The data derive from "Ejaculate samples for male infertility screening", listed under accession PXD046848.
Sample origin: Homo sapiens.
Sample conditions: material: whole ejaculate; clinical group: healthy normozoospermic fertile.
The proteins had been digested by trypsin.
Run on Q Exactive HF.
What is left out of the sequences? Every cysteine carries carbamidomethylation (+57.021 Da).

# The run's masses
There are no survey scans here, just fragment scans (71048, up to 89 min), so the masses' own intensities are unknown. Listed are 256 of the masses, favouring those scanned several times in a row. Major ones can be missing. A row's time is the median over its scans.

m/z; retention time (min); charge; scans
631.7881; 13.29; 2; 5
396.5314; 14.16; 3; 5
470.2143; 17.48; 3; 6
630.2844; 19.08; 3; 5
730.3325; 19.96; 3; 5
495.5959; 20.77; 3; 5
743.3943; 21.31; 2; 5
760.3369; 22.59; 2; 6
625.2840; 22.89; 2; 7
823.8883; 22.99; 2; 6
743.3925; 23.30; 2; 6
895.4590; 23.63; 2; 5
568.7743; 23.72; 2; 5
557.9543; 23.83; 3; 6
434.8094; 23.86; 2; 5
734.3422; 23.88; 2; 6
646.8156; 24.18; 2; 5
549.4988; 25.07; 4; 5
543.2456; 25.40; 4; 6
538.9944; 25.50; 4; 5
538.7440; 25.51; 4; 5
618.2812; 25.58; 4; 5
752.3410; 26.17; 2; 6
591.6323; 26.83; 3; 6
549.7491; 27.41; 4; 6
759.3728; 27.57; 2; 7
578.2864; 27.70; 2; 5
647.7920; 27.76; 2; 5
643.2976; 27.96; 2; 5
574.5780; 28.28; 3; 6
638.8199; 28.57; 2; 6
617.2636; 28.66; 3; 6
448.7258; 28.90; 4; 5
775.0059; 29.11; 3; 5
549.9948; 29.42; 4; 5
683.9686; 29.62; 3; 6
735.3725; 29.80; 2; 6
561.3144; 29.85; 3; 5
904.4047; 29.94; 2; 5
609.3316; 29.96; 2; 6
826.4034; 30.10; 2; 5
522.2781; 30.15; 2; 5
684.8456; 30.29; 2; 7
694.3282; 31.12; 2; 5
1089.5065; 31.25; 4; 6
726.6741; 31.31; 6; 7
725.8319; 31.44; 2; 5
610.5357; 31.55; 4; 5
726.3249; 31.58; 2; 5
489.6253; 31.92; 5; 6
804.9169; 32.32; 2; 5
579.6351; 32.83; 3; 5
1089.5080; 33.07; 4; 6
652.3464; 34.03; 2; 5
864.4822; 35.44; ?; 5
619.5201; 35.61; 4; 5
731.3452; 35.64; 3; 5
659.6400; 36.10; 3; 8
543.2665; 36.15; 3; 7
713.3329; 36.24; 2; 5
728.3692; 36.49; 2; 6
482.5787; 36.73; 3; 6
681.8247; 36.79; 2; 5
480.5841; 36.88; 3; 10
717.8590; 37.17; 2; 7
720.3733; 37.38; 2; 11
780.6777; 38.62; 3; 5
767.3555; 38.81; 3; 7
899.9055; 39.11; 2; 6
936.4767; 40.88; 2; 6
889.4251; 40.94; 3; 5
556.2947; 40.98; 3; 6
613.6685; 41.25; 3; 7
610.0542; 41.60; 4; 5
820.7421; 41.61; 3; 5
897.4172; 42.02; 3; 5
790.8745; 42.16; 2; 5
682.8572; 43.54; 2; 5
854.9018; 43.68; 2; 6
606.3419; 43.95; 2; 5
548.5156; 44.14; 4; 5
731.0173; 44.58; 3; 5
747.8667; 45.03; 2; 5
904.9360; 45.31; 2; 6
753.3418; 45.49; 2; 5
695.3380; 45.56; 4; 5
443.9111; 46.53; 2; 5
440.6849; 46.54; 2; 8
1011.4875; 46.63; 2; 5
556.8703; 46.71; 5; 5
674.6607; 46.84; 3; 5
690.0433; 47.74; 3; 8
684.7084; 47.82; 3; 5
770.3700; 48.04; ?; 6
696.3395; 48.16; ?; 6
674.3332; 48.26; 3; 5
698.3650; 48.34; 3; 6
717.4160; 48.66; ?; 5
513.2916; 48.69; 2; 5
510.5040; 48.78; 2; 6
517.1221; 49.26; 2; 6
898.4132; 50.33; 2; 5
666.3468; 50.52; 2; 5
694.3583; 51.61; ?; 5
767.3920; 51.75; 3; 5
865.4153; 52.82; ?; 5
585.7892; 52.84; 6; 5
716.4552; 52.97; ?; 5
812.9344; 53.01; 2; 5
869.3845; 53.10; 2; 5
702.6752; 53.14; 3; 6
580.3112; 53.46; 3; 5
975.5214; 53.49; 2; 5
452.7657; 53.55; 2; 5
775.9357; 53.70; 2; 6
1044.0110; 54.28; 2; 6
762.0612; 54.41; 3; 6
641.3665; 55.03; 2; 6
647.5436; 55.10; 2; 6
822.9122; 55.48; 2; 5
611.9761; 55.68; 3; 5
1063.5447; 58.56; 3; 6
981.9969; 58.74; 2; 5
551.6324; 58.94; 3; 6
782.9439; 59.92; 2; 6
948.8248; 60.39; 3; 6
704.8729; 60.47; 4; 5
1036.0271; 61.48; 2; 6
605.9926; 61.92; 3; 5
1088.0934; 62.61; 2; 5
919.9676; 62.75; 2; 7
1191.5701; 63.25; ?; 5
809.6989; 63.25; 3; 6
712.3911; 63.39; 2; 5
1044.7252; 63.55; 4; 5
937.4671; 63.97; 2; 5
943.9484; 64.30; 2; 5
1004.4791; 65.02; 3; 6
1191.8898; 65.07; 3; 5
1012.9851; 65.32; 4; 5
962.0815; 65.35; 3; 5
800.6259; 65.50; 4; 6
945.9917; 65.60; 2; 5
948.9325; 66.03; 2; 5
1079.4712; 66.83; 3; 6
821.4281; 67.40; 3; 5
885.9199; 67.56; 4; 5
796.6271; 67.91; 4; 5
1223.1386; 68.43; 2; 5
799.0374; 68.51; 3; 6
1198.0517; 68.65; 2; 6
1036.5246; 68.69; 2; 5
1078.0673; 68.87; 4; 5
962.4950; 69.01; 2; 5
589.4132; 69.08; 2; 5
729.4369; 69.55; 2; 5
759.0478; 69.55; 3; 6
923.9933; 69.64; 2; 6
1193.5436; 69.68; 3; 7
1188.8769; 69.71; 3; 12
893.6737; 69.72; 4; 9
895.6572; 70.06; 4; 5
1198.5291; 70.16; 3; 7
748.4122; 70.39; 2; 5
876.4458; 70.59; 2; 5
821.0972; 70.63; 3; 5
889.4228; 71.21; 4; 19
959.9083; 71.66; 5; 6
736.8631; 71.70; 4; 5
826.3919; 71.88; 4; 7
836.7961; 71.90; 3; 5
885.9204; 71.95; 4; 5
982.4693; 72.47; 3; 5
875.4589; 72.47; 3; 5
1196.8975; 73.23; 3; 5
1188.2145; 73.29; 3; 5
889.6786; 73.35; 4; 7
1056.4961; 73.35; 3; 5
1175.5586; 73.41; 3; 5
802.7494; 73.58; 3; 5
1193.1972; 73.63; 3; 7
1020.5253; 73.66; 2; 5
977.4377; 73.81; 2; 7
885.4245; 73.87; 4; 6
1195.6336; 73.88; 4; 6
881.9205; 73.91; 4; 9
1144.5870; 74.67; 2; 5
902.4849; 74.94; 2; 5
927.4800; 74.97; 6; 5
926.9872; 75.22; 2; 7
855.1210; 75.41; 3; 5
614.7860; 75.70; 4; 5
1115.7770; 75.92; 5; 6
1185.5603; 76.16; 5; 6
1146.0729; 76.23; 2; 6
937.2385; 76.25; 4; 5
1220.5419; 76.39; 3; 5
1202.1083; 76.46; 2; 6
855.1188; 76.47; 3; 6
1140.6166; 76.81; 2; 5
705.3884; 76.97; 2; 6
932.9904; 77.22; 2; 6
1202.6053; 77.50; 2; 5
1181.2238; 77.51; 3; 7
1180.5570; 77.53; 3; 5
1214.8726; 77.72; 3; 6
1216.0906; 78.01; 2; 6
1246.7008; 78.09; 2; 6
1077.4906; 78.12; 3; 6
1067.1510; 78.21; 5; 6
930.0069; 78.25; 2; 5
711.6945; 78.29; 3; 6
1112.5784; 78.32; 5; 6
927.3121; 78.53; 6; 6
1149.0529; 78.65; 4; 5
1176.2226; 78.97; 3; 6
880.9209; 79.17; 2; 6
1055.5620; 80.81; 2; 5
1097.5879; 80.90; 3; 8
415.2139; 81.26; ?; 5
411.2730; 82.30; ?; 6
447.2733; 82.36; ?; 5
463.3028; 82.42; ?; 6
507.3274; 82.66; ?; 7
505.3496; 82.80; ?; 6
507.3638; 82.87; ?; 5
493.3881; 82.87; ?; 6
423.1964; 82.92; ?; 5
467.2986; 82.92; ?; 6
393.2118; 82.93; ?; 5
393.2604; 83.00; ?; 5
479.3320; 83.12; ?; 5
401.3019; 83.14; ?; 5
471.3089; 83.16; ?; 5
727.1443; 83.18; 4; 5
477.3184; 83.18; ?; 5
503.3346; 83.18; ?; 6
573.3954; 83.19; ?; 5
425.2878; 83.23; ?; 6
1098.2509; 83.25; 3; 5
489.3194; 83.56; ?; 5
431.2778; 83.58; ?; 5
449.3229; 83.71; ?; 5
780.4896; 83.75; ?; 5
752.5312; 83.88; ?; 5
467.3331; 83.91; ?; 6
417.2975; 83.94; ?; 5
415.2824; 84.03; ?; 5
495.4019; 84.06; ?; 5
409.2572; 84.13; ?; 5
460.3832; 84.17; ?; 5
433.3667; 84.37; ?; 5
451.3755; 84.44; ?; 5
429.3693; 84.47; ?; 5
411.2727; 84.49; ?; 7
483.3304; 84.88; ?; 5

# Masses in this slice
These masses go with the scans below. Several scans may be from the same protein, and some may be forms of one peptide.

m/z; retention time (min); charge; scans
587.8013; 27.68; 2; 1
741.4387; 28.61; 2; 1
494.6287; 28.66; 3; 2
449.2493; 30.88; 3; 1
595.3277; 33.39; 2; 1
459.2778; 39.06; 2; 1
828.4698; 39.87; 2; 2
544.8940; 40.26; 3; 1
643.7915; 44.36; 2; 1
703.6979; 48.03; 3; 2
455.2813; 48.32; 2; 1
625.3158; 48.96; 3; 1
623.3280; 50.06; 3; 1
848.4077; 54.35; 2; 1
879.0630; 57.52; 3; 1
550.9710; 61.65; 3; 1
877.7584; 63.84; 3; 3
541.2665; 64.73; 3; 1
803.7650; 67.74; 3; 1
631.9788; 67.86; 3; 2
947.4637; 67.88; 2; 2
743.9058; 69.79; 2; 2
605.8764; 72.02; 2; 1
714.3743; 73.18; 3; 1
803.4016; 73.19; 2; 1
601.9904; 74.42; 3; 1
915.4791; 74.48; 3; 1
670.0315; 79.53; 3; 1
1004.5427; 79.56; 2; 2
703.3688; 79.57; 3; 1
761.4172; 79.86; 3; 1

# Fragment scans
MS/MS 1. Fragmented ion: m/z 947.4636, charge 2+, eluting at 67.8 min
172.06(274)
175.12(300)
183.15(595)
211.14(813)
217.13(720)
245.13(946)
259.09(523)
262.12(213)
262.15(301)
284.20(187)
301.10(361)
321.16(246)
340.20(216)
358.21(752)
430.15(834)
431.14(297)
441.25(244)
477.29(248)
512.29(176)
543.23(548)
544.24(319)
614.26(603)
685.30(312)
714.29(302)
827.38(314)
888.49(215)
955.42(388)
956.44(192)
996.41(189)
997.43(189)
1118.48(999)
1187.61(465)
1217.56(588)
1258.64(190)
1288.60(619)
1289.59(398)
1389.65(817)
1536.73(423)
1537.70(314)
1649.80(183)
Rank 1: FPLFTAVYQICYESR
Estimated probability: 99%
Peak labels: y1 at 175.12; PL-CO internal at 183.15; PL internal at 211.14; a2 at 217.13; b2 at 245.13; y2 at 262.15; b3-H2O at 340.20; b3 at 358.21; y5 at 714.29; y6 at 827.38; y7 at 955.42; y8 at 1118.48; y9 at 1217.56; y10 at 1288.60; y11 at 1389.65; y12 at 1536.73; y13 at 1649.80

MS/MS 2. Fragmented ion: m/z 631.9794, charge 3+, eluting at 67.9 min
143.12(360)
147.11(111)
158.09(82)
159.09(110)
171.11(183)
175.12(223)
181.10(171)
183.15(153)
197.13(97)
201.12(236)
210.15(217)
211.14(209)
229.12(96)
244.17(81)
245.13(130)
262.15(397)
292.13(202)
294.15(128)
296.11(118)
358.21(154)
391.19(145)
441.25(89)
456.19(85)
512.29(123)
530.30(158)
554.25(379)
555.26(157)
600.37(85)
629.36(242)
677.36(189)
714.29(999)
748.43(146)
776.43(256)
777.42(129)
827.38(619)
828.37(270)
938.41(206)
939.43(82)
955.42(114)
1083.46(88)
Same neutral mass as scan 1, at another charge and at about the same time. The peaks in common include scan 1's b2, b3, y1, y2, y5 and y7.
Rank 1: FPLFTAVYQICYESR
Estimated probability: 99%
Peak labels: AV-CO internal at 143.12; y1-NH3 at 158.09; AV internal at 171.11; y1 at 175.12; PL-CO internal at 183.15; PL internal at 211.14; b2 at 245.13; y2 at 262.15; YQ internal at 292.13; b3 at 358.21; y3 at 391.19; PLFTA internal at 530.30; y4 at 554.25; PLFTAV internal at 629.36; b6 at 677.36; y5 at 714.29; a7 at 748.43; b7 at 776.43; y7-NH3 at 938.41; y7 at 955.42

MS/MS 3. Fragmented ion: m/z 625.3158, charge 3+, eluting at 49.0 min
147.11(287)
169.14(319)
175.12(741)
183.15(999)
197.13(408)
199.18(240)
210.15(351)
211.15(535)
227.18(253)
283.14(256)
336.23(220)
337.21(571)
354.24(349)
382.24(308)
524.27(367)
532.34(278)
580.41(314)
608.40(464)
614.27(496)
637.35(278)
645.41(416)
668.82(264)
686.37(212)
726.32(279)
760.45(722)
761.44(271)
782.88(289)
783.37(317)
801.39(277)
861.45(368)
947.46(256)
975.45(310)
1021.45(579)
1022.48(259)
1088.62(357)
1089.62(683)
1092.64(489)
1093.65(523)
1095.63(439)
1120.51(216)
Rank 1: VPIIDSEVCSHLYWR
Estimated probability: 99%
Peak labels: a2 at 169.14; y1 at 175.12; b2 at 197.13; y3 at 524.27; y4 at 637.35; y10++ at 668.82; y11++ at 726.32; y12++ at 782.88; y6 at 861.45; y7 at 1021.45; y8 at 1120.51
Probable second peptide in the scan: FLRPGDDSSHDLMLLR (3+, m/z 624.65): y5 at 645.41; b6 at 686.37; y6 at 760.45; b7 at 801.39; b9 at 975.45

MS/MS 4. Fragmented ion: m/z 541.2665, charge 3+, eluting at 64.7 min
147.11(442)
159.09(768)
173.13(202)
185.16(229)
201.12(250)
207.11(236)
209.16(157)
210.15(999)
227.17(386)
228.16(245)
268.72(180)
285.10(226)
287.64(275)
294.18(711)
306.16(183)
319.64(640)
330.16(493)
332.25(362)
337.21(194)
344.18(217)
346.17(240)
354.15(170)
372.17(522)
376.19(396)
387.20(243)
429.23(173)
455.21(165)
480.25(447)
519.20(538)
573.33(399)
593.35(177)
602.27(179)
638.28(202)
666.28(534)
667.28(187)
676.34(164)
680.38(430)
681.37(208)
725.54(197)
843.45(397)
Rank 1: SFHM(+15.99)FIYSLWFK
Estimated probability: 99%
Peak labels: y1 at 147.11; immonium W at 159.09; SL-CO internal at 173.13; SL internal at 201.12; a2 at 207.11; HM(+15.99) internal at 285.10; y2 at 294.18; b3-H2O at 354.15; b3 at 372.17; SLW internal at 387.20; b4-CH4SO at 455.21; y3 at 480.25; b4 at 519.20; y4 at 593.35; b5-CH4SO at 602.27; b5 at 666.28; y5 at 680.38; y6 at 843.45

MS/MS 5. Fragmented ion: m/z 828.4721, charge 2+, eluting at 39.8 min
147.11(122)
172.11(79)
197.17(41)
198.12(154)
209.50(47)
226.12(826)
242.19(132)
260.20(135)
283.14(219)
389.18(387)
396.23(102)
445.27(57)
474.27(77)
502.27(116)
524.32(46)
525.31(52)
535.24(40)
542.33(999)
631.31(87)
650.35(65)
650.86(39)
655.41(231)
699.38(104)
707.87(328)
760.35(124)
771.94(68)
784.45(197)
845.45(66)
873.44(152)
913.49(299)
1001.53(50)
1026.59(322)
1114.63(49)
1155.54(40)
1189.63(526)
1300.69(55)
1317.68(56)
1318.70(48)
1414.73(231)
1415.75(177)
Rank 1: LKPQYLEELPGQLK
Estimated probability: 99%
Peak labels: y1 at 147.11; PQ-CO internal at 198.12; PQ internal at 226.12; b2 at 242.19; y2 at 260.20; PGQ internal at 283.14; PQY internal at 389.18; LPGQ internal at 396.23; y4 at 445.27; y5-NH3 at 525.31; y5 at 542.33; y11-H2O++ at 650.35; y6 at 655.41; y12-NH3++ at 699.38; y12++ at 707.87; PQYLEE internal at 760.35; y13++ at 771.94; y7 at 784.45; y8 at 913.49; b8 at 1001.53; y9 at 1026.59; b9 at 1114.63; y10 at 1189.63; y11-NH3 at 1300.69; y11 at 1317.68; y12 at 1414.73

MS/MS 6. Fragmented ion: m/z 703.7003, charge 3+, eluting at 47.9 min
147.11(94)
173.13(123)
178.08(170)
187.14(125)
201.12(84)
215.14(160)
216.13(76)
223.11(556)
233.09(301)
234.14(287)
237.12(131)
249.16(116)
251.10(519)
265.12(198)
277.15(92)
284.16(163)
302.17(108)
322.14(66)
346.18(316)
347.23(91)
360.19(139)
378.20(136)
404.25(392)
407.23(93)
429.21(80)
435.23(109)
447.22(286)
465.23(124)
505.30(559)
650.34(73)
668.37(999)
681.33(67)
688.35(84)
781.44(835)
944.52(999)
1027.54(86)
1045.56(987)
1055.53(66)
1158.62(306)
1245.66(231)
Rank 1: unknown

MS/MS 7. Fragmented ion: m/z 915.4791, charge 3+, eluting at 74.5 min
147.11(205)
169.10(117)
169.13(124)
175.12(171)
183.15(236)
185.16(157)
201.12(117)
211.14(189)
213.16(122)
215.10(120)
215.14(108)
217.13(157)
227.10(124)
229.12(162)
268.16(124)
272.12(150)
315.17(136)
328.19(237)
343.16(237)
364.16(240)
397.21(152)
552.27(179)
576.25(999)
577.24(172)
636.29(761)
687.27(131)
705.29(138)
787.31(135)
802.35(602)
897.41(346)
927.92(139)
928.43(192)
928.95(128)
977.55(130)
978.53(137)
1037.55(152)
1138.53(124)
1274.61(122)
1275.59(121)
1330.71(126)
Rank 1: unidentified

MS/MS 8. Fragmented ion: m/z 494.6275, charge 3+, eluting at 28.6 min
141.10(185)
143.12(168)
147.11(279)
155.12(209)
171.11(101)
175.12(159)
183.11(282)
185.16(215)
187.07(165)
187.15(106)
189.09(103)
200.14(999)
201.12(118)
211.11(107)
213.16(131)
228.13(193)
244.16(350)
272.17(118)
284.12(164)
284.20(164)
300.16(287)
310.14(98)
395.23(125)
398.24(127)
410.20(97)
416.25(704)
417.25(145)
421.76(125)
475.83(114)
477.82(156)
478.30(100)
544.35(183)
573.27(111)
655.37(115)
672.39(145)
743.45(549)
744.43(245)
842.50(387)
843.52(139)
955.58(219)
Rank 1: NLEGIIVAQKPATK
Estimated probability: 99%
Peak labels: GI-CO internal at 143.12; y1 at 147.11; GI internal at 171.11; IV-CO internal at 185.16; EG internal at 187.07; a2 at 200.14; b2-NH3 at 211.11; IV internal at 213.16; b2 at 228.13; GII internal at 284.20; LEG internal at 300.16; y4-H2O at 398.24; y4 at 416.25; y8++ at 421.76; y9++ at 478.30; y5 at 544.35; y6-NH3 at 655.37; y6 at 672.39; y7 at 743.45; y8 at 842.50; y9 at 955.58

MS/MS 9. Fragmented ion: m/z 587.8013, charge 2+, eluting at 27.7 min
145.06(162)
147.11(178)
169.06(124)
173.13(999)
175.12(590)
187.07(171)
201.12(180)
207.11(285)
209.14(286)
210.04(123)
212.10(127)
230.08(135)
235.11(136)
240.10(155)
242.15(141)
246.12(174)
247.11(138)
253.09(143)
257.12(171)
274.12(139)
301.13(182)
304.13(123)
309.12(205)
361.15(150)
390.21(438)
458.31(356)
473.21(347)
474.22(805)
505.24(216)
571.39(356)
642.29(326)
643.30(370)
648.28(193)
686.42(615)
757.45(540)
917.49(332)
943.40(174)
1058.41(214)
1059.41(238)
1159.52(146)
Rank 1: EGACADIALVR
Estimated probability: 99%
Peak labels: b2-H2O at 169.06; y1 at 175.12; b2 at 187.07; b3-H2O at 240.10; y4 at 458.31; y5 at 571.39; y6 at 686.42; y7 at 757.45; y8 at 917.49

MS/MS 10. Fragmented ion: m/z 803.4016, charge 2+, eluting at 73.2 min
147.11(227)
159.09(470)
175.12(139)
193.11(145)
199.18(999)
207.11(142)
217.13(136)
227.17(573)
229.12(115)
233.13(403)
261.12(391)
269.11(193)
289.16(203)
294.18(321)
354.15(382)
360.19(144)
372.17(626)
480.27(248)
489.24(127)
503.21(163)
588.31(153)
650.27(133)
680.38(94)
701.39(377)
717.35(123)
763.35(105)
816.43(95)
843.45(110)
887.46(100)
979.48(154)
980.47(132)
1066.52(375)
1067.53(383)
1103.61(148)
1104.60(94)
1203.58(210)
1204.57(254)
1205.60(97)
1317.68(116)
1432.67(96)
Against scan 4, the neutral mass is about 15.99 Da lighter. Shared peaks include that scan's b3, y1, y2, y5 and y6. Moved by the same mass: that scan's b4 to 503.21.
Rank 1: SFHMFIYSLWFK
Estimated probability: 99%
Peak labels: y1 at 147.11; immonium W at 159.09; a2 at 207.11; y2 at 294.18; b3-H2O at 354.15; b3 at 372.17; y3 at 480.27; b4 at 503.21; b5 at 650.27; y5 at 680.38; b6 at 763.35; y6 at 843.45; y8 at 1103.61

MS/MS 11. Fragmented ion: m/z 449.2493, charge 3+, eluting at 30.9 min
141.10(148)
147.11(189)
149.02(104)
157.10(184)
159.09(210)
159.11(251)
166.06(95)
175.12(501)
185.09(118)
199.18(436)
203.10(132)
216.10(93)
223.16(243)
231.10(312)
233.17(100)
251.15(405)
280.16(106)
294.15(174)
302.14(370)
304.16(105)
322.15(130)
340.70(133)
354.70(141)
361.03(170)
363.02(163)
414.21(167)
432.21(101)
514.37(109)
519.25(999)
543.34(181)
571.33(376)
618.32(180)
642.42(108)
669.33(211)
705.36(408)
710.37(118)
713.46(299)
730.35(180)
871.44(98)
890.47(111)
Rank 1: LITEALSVSQER
Estimated probability: 99%
Peak labels: y1 at 175.12; a2 at 199.18; TEA internal at 302.14; y2 at 304.16; y3-H2O at 414.21; y3 at 432.21; y4 at 519.25; y5 at 618.32; y6 at 705.36

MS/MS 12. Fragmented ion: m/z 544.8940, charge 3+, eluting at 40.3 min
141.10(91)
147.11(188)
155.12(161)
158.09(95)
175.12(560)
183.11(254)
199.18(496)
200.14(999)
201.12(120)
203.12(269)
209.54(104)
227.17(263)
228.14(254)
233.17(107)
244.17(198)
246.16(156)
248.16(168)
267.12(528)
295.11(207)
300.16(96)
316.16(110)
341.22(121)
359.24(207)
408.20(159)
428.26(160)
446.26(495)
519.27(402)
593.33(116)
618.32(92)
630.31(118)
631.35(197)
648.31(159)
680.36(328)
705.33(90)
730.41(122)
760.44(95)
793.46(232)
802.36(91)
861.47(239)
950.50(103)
Rank 1: no confident match

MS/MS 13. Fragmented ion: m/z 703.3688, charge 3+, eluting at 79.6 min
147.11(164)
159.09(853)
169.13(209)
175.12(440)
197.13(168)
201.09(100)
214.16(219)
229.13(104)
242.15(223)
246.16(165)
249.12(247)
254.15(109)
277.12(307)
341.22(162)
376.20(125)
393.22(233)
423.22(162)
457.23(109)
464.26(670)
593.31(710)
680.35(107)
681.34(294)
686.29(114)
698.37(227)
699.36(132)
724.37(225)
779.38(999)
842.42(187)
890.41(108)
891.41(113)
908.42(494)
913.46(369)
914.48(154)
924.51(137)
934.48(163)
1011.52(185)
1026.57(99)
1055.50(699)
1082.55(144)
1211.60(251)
Rank 1: KVPSTEAEALASSLMGLFEK
Estimated probability: 90%
Peak labels: y1 at 147.11; y3 at 423.22; b9++ at 457.23; y13++ at 698.37; y6 at 724.37; b8 at 842.42; b9 at 913.46; y9 at 1011.52; y10 at 1082.55

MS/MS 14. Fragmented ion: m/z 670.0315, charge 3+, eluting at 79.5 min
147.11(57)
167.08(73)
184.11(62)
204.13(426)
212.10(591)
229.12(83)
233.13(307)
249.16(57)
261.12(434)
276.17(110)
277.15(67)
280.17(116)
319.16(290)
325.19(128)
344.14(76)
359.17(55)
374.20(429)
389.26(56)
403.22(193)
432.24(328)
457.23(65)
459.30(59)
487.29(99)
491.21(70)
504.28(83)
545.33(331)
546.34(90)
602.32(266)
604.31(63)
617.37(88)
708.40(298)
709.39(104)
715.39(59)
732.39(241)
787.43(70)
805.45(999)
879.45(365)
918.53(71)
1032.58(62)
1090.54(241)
Rank 1: FKLDLDFPNLPYLLDGK
Estimated probability: 99%
Peak labels: y1 at 147.11; PN-CO internal at 184.11; y2 at 204.13; PN internal at 212.10; LD internal at 229.12; PY-CO internal at 233.13; YL-CO internal at 249.16; PY internal at 261.12; b2 at 276.17; YL internal at 277.15; y3 at 319.16; PNL internal at 325.19; DLD internal at 344.14; FPN internal at 359.17; LPY internal at 374.20; b3 at 389.26; y7++ at 403.22; y4 at 432.24; LDLD internal at 457.23; LPYL internal at 487.29; DLDF internal at 491.21; b4 at 504.28; y5 at 545.33; b10++ at 602.32; b5 at 617.37; y6 at 708.40; b6 at 732.39; y7-H2O at 787.43; y7 at 805.45; b7 at 879.45; y8 at 918.53; y9 at 1032.58; b9 at 1090.54

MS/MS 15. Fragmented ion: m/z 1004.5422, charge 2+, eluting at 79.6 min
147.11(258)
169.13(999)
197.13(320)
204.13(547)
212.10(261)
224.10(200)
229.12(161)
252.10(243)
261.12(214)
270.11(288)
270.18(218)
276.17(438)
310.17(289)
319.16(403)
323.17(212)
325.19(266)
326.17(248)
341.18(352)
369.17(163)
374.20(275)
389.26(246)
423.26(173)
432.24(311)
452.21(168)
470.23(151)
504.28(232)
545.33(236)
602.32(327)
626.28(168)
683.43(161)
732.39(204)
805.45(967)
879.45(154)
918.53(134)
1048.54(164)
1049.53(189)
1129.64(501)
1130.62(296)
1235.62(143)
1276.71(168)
Same neutral mass as scan 14, at another charge and at about the same time. Shared peaks include scan 14's b10++, y1, y2, y3, y4, y5, y7 and y8.
Rank 1: FKLDLDFPNLPYLLDGK
Estimated probability: 99%
Peak labels: y1 at 147.11; y2 at 204.13; PN internal at 212.10; LD internal at 229.12; PY internal at 261.12; b2 at 276.17; y3 at 319.16; PNL internal at 325.19; b3 at 389.26; y4 at 432.24; b4 at 504.28; y5 at 545.33; b10++ at 602.32; b6 at 732.39; y7 at 805.45; b7 at 879.45; y8 at 918.53; y10 at 1129.64; y11 at 1276.71

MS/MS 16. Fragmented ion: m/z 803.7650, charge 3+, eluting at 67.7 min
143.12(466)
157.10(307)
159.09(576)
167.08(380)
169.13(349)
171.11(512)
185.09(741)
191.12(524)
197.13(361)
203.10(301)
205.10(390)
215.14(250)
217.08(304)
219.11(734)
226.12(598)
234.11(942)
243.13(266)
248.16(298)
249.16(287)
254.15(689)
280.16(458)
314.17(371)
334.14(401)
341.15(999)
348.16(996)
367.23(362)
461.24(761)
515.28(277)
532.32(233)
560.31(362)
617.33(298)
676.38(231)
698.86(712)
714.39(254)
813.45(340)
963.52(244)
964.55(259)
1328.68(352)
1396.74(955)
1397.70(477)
Rank 1: GLVGFEIPSIPTSAQHVWLETK
Estimated probability: 60%
Next best: something unlisted, 40%
Peak labels: a2 at 143.12; immonium W at 159.09; b2 at 171.11; y2 at 248.16; GFE internal at 334.14; y5 at 676.38; y12++ at 698.86; b8 at 813.45; y12 at 1396.74

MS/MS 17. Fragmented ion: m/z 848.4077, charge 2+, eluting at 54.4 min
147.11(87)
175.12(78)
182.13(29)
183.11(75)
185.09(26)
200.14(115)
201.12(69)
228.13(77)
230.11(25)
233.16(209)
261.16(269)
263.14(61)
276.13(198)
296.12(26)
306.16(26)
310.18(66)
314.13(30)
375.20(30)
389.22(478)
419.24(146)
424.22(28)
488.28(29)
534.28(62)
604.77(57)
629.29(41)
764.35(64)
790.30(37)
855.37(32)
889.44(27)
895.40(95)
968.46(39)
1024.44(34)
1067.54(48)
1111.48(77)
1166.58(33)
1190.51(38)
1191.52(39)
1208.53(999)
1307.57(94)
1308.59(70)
Rank 1: IFQVPSEMTEDIMR
Estimated probability: 99%
Peak labels: y1 at 175.12; PS internal at 185.09; QV-CO internal at 200.14; QV internal at 228.13; a2 at 233.16; b2 at 261.16; FQ internal at 276.13; PSE-H2O internal at 296.12; y2 at 306.16; PSE internal at 314.13; FQV internal at 375.20; b3 at 389.22; y3 at 419.24; b4 at 488.28; y4 at 534.28; y10++ at 604.77; y6 at 764.35; y7 at 895.40; y8 at 1024.44; y9 at 1111.48; y10-H2O at 1190.51; y10-NH3 at 1191.52; y10 at 1208.53; y11 at 1307.57

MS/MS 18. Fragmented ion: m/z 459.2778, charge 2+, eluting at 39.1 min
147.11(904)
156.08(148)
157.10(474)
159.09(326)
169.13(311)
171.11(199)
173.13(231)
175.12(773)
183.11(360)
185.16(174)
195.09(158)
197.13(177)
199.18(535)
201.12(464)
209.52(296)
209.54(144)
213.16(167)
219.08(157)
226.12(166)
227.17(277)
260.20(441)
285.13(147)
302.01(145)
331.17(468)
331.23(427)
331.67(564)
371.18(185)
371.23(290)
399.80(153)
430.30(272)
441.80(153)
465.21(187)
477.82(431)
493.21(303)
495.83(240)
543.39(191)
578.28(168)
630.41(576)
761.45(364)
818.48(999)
Rank 1: VGMSLVALK
Estimated probability: 99%
Peak labels: y1 at 147.11; b2 at 157.10; y2 at 260.20; y3 at 331.23; SLVA internal at 371.23; y4 at 430.30; y5 at 543.39; y6 at 630.41; y7 at 761.45; y8 at 818.48

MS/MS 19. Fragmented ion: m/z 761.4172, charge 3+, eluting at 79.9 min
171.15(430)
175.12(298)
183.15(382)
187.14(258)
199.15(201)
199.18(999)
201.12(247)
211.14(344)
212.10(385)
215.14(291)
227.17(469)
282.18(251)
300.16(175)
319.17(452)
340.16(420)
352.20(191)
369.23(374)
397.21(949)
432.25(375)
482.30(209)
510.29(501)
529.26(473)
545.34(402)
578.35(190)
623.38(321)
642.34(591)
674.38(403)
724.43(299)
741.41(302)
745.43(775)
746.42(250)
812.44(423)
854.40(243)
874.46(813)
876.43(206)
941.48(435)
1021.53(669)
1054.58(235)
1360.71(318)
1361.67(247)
Rank 1: VVPLADIITPNQFEAELLSGR
Estimated probability: 99%
Peak labels: a2 at 171.15; y1 at 175.12; b2 at 199.15; PLA internal at 282.18; LAD internal at 300.16; y3 at 319.17; PNQ internal at 340.16; PLAD internal at 397.21; y4 at 432.25; y5 at 545.34; PLADII internal at 623.38; y6 at 674.38; y7 at 745.43; y8 at 874.46; y9 at 1021.53; y12 at 1360.71

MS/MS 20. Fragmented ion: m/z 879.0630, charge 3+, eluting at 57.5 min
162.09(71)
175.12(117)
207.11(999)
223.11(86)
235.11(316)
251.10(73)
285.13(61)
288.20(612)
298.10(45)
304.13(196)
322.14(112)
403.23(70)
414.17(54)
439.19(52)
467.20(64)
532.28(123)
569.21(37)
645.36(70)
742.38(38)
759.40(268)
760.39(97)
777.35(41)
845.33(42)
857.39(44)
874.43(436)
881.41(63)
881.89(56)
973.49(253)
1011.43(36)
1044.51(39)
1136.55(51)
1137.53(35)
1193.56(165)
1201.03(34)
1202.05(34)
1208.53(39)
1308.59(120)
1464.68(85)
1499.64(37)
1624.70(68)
Rank 1: SFSYIEFHCGVDGYVDNIEDLR
Estimated probability: 99%
Peak labels: y1 at 175.12; a2 at 207.11; SY-CO internal at 223.11; b2 at 235.11; SY internal at 251.10; FH internal at 285.13; y2 at 288.20; HC internal at 298.10; b3-H2O at 304.13; b3 at 322.14; y3 at 403.23; EFH internal at 414.17; b4-H2O at 467.20; y4 at 532.28; y5 at 645.36; y6-NH3 at 742.38; y6 at 759.40; y7-NH3 at 857.39; y7 at 874.43; y15++ at 881.41; y8 at 973.49; y9 at 1136.55; y10 at 1193.56; y20++ at 1201.03; y11 at 1308.59; y13 at 1464.68; b13 at 1499.64; y14 at 1624.70

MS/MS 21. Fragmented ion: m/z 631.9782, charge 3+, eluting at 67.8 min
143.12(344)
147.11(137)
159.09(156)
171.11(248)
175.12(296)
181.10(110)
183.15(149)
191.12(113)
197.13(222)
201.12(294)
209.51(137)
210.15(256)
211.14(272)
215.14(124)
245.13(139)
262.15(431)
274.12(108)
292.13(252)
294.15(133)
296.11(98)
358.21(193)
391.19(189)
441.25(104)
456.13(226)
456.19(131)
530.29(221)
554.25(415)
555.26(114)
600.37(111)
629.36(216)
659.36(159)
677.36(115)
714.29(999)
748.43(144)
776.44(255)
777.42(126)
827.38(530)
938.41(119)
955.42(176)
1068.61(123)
Same neutral mass as scan 1, at another charge and at about the same time. The peaks in common include scan 1's b2, b3, y1, y2, y5, y6 and y7.
Rank 1: FPLFTAVYQICYESR
Estimated probability: 99%
Peak labels: AV-CO internal at 143.12; AV internal at 171.11; y1 at 175.12; PL-CO internal at 183.15; PL internal at 211.14; b2 at 245.13; y2 at 262.15; IC internal at 274.12; YQ internal at 292.13; b3 at 358.21; y3 at 391.19; PLFTA internal at 530.29; y4 at 554.25; PLFTAV internal at 629.36; b6-H2O at 659.36; b6 at 677.36; y5 at 714.29; b7 at 776.44; y6 at 827.38; y7-NH3 at 938.41; y7 at 955.42

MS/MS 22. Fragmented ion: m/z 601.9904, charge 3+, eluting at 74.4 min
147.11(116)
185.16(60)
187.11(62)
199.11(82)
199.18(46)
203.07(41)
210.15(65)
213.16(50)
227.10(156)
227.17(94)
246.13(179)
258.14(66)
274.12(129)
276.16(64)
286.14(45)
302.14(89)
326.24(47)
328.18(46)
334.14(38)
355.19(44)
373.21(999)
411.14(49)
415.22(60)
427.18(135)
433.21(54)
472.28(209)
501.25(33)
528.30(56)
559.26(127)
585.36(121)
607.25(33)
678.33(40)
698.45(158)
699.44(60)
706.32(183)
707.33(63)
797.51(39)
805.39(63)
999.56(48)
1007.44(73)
Rank 1: CLVGEFVSDVLLVPEK
Estimated probability: 99%
Peak labels: y1 at 147.11; LV-CO internal at 185.16; y3++ at 187.11; PE-CO internal at 199.11; LL-CO internal at 199.18; SD internal at 203.07; LV internal at 213.16; PE internal at 227.10; LL internal at 227.17; a2 at 246.13; y2-H2O at 258.14; b2 at 274.12; y2 at 276.16; VGE internal at 286.14; VSD internal at 302.14; DVL internal at 328.18; GEF internal at 334.14; y3-H2O at 355.19; y3 at 373.21; SDVL internal at 415.22; VGEF internal at 433.21; y4 at 472.28; b5 at 559.26; y5 at 585.36; a6 at 678.33; y6 at 698.45; b6 at 706.32; y7 at 797.51; b7 at 805.39; y9 at 999.56; b9 at 1007.44

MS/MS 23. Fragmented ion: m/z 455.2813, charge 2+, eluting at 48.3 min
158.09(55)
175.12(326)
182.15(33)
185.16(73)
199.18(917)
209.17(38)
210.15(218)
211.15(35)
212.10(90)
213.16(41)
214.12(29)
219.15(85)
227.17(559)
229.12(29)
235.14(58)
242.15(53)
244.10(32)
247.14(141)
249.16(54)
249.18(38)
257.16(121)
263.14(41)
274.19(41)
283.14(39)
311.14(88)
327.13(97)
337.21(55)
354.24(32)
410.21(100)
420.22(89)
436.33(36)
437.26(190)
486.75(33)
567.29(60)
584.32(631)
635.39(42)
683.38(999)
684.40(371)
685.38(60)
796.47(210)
Rank 1: LLVFYVR
Estimated probability: 99%
Peak labels: y1-NH3 at 158.09; y1 at 175.12; LV-CO internal at 185.16; a2 at 199.18; b2-H2O at 209.17; LV internal at 213.16; VF-CO internal at 219.15; b2 at 227.17; YV-CO internal at 235.14; VF internal at 247.14; y2-NH3 at 257.16; YV internal at 263.14; y2 at 274.19; FY-CO internal at 283.14; FY internal at 311.14; VFY internal at 410.21; y3-NH3 at 420.22; y3 at 437.26; y4-NH3 at 567.29; y4 at 584.32; y5 at 683.38; y6 at 796.47

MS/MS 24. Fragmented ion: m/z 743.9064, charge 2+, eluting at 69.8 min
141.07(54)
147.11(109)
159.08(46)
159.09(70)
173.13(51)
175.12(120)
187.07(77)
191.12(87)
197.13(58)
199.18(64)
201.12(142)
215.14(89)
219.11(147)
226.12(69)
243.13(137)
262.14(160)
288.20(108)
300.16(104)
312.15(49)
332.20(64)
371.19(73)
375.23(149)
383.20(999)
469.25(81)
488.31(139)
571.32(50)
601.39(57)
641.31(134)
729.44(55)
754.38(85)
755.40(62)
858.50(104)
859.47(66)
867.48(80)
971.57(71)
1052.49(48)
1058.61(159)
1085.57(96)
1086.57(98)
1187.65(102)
Rank 1: ADIESLEQLLLDK
Estimated probability: 99%
Peak labels: y1 at 147.11; a2 at 159.08; b2 at 187.07; y2 at 262.14; b3 at 300.16; LEQ internal at 371.19; y3 at 375.23; y4 at 488.31; y5 at 601.39; y6 at 729.44; y7 at 858.50; y8 at 971.57; y9 at 1058.61; y10 at 1187.65

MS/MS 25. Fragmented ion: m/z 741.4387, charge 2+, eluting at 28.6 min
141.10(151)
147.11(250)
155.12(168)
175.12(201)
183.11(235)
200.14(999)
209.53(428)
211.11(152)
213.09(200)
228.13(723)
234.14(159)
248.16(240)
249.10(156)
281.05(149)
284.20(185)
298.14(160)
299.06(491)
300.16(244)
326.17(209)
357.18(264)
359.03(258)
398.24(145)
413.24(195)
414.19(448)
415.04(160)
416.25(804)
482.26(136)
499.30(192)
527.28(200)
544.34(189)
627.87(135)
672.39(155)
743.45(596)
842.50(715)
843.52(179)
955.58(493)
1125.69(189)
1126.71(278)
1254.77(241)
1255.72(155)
The same neutral mass as scan 8, at another charge and at about the same time. Recurring here: that scan's b2, y1, y4, y5, y6, y7, y8 and y9.
Rank 1: NLEGIIVAQKPATK
Estimated probability: 99%
Peak labels: y1 at 147.11; a2 at 200.14; b2-NH3 at 211.11; b2 at 228.13; y2 at 248.16; GII internal at 284.20; b3 at 357.18; y4-H2O at 398.24; y8-NH3++ at 413.24; b4 at 414.19; y4 at 416.25; b5 at 527.28; y5 at 544.34; y12++ at 627.87; y6 at 672.39; y7 at 743.45; y8 at 842.50; y9 at 955.58; y11 at 1125.69

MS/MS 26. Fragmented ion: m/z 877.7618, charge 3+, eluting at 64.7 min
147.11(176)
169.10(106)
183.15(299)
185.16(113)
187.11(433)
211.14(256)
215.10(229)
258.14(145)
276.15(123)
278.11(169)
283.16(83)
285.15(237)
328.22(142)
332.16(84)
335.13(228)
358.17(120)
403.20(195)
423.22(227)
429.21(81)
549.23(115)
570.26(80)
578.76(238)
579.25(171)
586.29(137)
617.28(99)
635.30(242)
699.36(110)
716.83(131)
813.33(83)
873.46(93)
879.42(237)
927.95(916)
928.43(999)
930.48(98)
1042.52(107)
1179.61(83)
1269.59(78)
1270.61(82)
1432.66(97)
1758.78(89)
Rank 1: APWPGDFGTTAKESSGNGAPEERLR at M+1
Estimated probability: 30%
Next best: QFNATTIPENDIEKTDPWFAHR at M+1, 15%; something unlisted, 55%
Another sequence also explains some of the peaks.
Peak labels, assuming the first: b2 at 169.10; y18++ at 930.48

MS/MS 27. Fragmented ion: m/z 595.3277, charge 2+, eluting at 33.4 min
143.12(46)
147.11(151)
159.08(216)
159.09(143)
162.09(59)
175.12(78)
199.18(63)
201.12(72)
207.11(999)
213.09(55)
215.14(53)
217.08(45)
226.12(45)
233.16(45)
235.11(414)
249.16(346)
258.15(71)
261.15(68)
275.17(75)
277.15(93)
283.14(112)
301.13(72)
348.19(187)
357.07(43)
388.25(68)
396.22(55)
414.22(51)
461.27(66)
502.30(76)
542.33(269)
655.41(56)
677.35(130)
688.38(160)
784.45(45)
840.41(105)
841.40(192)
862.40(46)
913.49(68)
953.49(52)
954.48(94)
Compared with scan 5, this peptide measures about 466.29 Da lighter. The peaks in common include scan 5's y1, y5, y6, y7 and y8.
Rank 1: YLEELPGQLK
Estimated probability: 95%
Peak labels: y1 at 147.11; a2 at 249.16; b2 at 277.15; PGQ internal at 283.14; y3 at 388.25; LPGQ internal at 396.22; y5 at 542.33; y6 at 655.41; y7 at 784.45; y8 at 913.49

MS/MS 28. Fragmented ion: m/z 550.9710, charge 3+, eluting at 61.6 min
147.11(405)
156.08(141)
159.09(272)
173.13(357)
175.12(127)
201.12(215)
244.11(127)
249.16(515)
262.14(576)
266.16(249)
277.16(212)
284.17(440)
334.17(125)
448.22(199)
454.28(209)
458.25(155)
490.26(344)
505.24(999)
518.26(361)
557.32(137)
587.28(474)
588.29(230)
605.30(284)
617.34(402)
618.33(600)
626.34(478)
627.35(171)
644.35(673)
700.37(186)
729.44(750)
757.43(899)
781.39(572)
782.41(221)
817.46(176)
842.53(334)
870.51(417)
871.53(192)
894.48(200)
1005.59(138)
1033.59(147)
Rank 1: RPFGVSLLYIGWDK
Estimated probability: 99%
Peak labels: y1 at 147.11; immonium W at 159.09; SL-CO internal at 173.13; SL internal at 201.12; GW internal at 244.11; LY-CO internal at 249.16; y2 at 262.14; LY internal at 277.16; YIG internal at 334.17; y3 at 448.22; b4 at 458.25; y4 at 505.24; b5 at 557.32; y11-NH3++ at 617.34; y5 at 618.33; b6-H2O at 626.34; b6 at 644.35; a7 at 729.44; b7 at 757.43; y6 at 781.39; a8 at 842.53; b8 at 870.51; y7 at 894.48; a9 at 1005.59; b9 at 1033.59

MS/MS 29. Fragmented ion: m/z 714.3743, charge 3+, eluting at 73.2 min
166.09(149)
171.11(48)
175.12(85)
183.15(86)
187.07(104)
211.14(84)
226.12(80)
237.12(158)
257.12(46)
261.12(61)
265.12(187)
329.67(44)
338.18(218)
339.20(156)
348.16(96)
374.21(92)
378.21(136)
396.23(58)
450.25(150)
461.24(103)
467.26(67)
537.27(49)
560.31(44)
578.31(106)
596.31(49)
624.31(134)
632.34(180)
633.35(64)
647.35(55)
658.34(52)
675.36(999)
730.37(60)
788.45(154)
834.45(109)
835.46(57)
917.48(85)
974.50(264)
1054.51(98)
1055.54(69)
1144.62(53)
Rank 1: SPYLYPLYGLGELPQGFAR
Estimated probability: 99%
Peak labels: GL internal at 171.11; y1 at 175.12; PL-CO internal at 183.15; GE internal at 187.07; PL internal at 211.14; PQ internal at 226.12; PY internal at 261.12; y6-NH3++ at 329.67; y6++ at 338.18; LPQ internal at 339.20; b3 at 348.16; PYL internal at 374.21; LPQG internal at 396.23; y4 at 450.25; b4 at 461.24; PYLY internal at 537.27; y5 at 578.31; b5 at 624.31; y6-NH3 at 658.34; y6 at 675.36; y7 at 788.45; b7 at 834.45; y8 at 917.48; y9 at 974.50; b9 at 1054.51; y11 at 1144.62

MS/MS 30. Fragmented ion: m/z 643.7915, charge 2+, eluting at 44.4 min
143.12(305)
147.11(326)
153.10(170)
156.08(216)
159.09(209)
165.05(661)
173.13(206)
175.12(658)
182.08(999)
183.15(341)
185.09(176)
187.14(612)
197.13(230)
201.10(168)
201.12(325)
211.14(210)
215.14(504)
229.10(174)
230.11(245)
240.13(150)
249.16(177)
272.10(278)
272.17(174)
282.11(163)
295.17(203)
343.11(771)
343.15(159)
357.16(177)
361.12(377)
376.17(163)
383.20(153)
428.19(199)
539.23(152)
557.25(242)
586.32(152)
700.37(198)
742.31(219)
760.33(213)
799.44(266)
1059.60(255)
Rank 1: EACLTQGMTLY
Estimated probability: 85%
Next best: something unlisted, 15%
Peak labels: y1 at 182.08; y2 at 295.17; b3-H2O at 343.11; b3 at 361.12; b5-H2O at 557.25; b7-H2O at 742.31; b7 at 760.33

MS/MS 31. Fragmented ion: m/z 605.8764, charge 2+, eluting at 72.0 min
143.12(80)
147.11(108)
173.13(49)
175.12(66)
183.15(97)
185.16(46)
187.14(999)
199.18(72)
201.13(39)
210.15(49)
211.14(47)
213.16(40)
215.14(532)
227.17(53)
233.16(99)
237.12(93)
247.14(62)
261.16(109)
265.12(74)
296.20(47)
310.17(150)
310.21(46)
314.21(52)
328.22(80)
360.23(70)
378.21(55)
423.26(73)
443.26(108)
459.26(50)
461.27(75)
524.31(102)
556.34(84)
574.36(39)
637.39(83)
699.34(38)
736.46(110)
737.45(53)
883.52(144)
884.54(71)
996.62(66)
Rank 1: TLLFVITLYK
Estimated probability: 99%
Peak labels: y1 at 147.11; VI-CO internal at 185.16; a2 at 187.14; LL-CO internal at 199.18; VI internal at 213.16; b2 at 215.14; LL internal at 227.17; LF-CO internal at 233.16; FV internal at 247.14; LF internal at 261.16; VIT-H2O internal at 296.20; y2 at 310.17; b3-H2O at 310.21; VIT internal at 314.21; b3 at 328.22; y6-NH3++ at 360.23; y3 at 423.26; FVIT internal at 461.27; y4 at 524.31; b5-H2O at 556.34; b5 at 574.36; y5 at 637.39; y6 at 736.46; y7 at 883.52; y8 at 996.62

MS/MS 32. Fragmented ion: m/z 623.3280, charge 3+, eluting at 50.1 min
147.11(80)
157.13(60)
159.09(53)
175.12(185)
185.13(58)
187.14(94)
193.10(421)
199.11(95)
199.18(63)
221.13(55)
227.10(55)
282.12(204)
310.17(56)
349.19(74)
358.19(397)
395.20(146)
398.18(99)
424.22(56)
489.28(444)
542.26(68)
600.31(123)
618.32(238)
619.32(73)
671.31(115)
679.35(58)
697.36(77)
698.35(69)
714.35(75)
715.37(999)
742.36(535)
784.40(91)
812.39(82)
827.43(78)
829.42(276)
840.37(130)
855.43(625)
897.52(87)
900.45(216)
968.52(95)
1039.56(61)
Rank 1: GSHIFEALLANPEGSGLR
Estimated probability: 99%
Peak labels: AL-CO internal at 157.13; y1 at 175.12; AL internal at 185.13; PE-CO internal at 199.11; PE internal at 227.10; b3 at 282.12; y7-H2O++ at 349.19; y7++ at 358.19; b4 at 395.20; y5 at 489.28; b5 at 542.26; y6-H2O at 600.31; y6 at 618.32; b6 at 671.31; y7-H2O at 697.36; y7-NH3 at 698.35; y7 at 715.37; b7 at 742.36; y8-NH3 at 812.39; y8 at 829.42; b8 at 855.43; y9 at 900.45; b9 at 968.52; b10 at 1039.56

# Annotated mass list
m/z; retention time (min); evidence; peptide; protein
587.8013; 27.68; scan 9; EGACADIALVR; PRSS22
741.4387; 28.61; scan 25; NLEGIIVAQKPATK; TMCO2
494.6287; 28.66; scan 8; NLEGIIVAQKPATK; TMCO2
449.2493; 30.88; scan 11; LITEALSVSQER; H1-6
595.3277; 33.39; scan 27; YLEELPGQLK; GSTM3
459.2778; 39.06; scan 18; VGMSLVALK; H1-6
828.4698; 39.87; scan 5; LKPQYLEELPGQLK; GSTM3
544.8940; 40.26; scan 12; unassigned; -
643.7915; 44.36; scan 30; EACLTQGMTLY; APLP2
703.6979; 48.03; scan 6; unassigned; -
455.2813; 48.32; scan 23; LLVFYVR; CPAMD8
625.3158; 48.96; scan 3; VPIIDSEVCSHLYWR; PRSS22
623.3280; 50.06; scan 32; GSHIFEALLANPEGSGLR; TMCO2
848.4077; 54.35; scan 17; IFQVPSEMTEDIMR; SPATA19
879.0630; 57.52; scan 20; SFSYIEFHCGVDGYVDNIEDLR; EDDM3A
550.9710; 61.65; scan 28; RPFGVSLLYIGWDK; PSMA4
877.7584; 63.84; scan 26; APWPGDFGTTAKESSGNGAPEERLR at M+1 (only a guess); -
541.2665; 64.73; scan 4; SFHM(+15.99)FIYSLWFK; EDDM3A
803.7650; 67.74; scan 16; GLVGFEIPSIPTSAQHVWLETK (uncertain); CPAMD8, if the peptide is right
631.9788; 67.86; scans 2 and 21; FPLFTAVYQICYESR; GPD1L
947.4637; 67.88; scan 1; FPLFTAVYQICYESR; GPD1L
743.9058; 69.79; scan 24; ADIESLEQLLLDK; CPAMD8
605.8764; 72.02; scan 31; TLLFVITLYK; TMCO2
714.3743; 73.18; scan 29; SPYLYPLYGLGELPQGFAR; GDI2 (or a close relative)
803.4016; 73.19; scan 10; SFHMFIYSLWFK; EDDM3A
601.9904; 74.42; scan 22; CLVGEFVSDVLLVPEK; APLP2
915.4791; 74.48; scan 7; unassigned; -
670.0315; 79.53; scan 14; FKLDLDFPNLPYLLDGK; GSTM3
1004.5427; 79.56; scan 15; FKLDLDFPNLPYLLDGK; GSTM3
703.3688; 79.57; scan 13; KVPSTEAEALASSLMGLFEK; GDI2
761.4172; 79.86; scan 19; VVPLADIITPNQFEAELLSGR; PDXK

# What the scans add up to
- Scans 3 and 9: 2 peptides of Brain-specific serine protease 4 (PRSS22, Q9GZN4). These scans cover residues 136-146 and 200-214 of its 317 residues.
- Scans 4, 10 and 20: 2 peptides of Epididymal secretory protein E3-alpha (EDDM3A, Q14507). These scans cover residues 64-75 and 119-140 of its 147 residues.
- Scans 5, 14, 15 and 27: 3 peptides of Glutathione S-transferase Mu 3 (GSTM3, P21266). These scans cover residues 55-71 and 127-140 of its 225 residues.
- Scans 8, 25, 31 and 32: 3 peptides of Transmembrane and coiled-coil domain-containing protein 2 (TMCO2, Q7Z6W1). These scans cover residues 81-90, 95-112 and 142-155 of its 182 residues.
- Scans 11 and 18: 2 peptides of Histone H1t (H1-6, P22492). These scans cover residues 47-67 of its 207 residues.
- Scans 13 and 29: 2 peptides of Rab GDP dissociation inhibitor beta (GDI2, P50395). These scans cover residues 118-137 and 222-240 of its 445 residues. 1 of the peptides could also come from a close relative.
- Scans 22 and 30: 2 peptides of Amyloid beta precursor like protein 2 (APLP2, Q06481). These scans cover residues 133-148 and 172-182 of its 763 residues.
- Scans 23 and 24: 2 peptides of C3 and PZP-like alpha-2-macroglobulin domain-containing protein 8 (CPAMD8, Q8IZJ3). These scans cover residues 559-565 and 1584-1596 of its 1885 residues. Scan 16 may belong here too.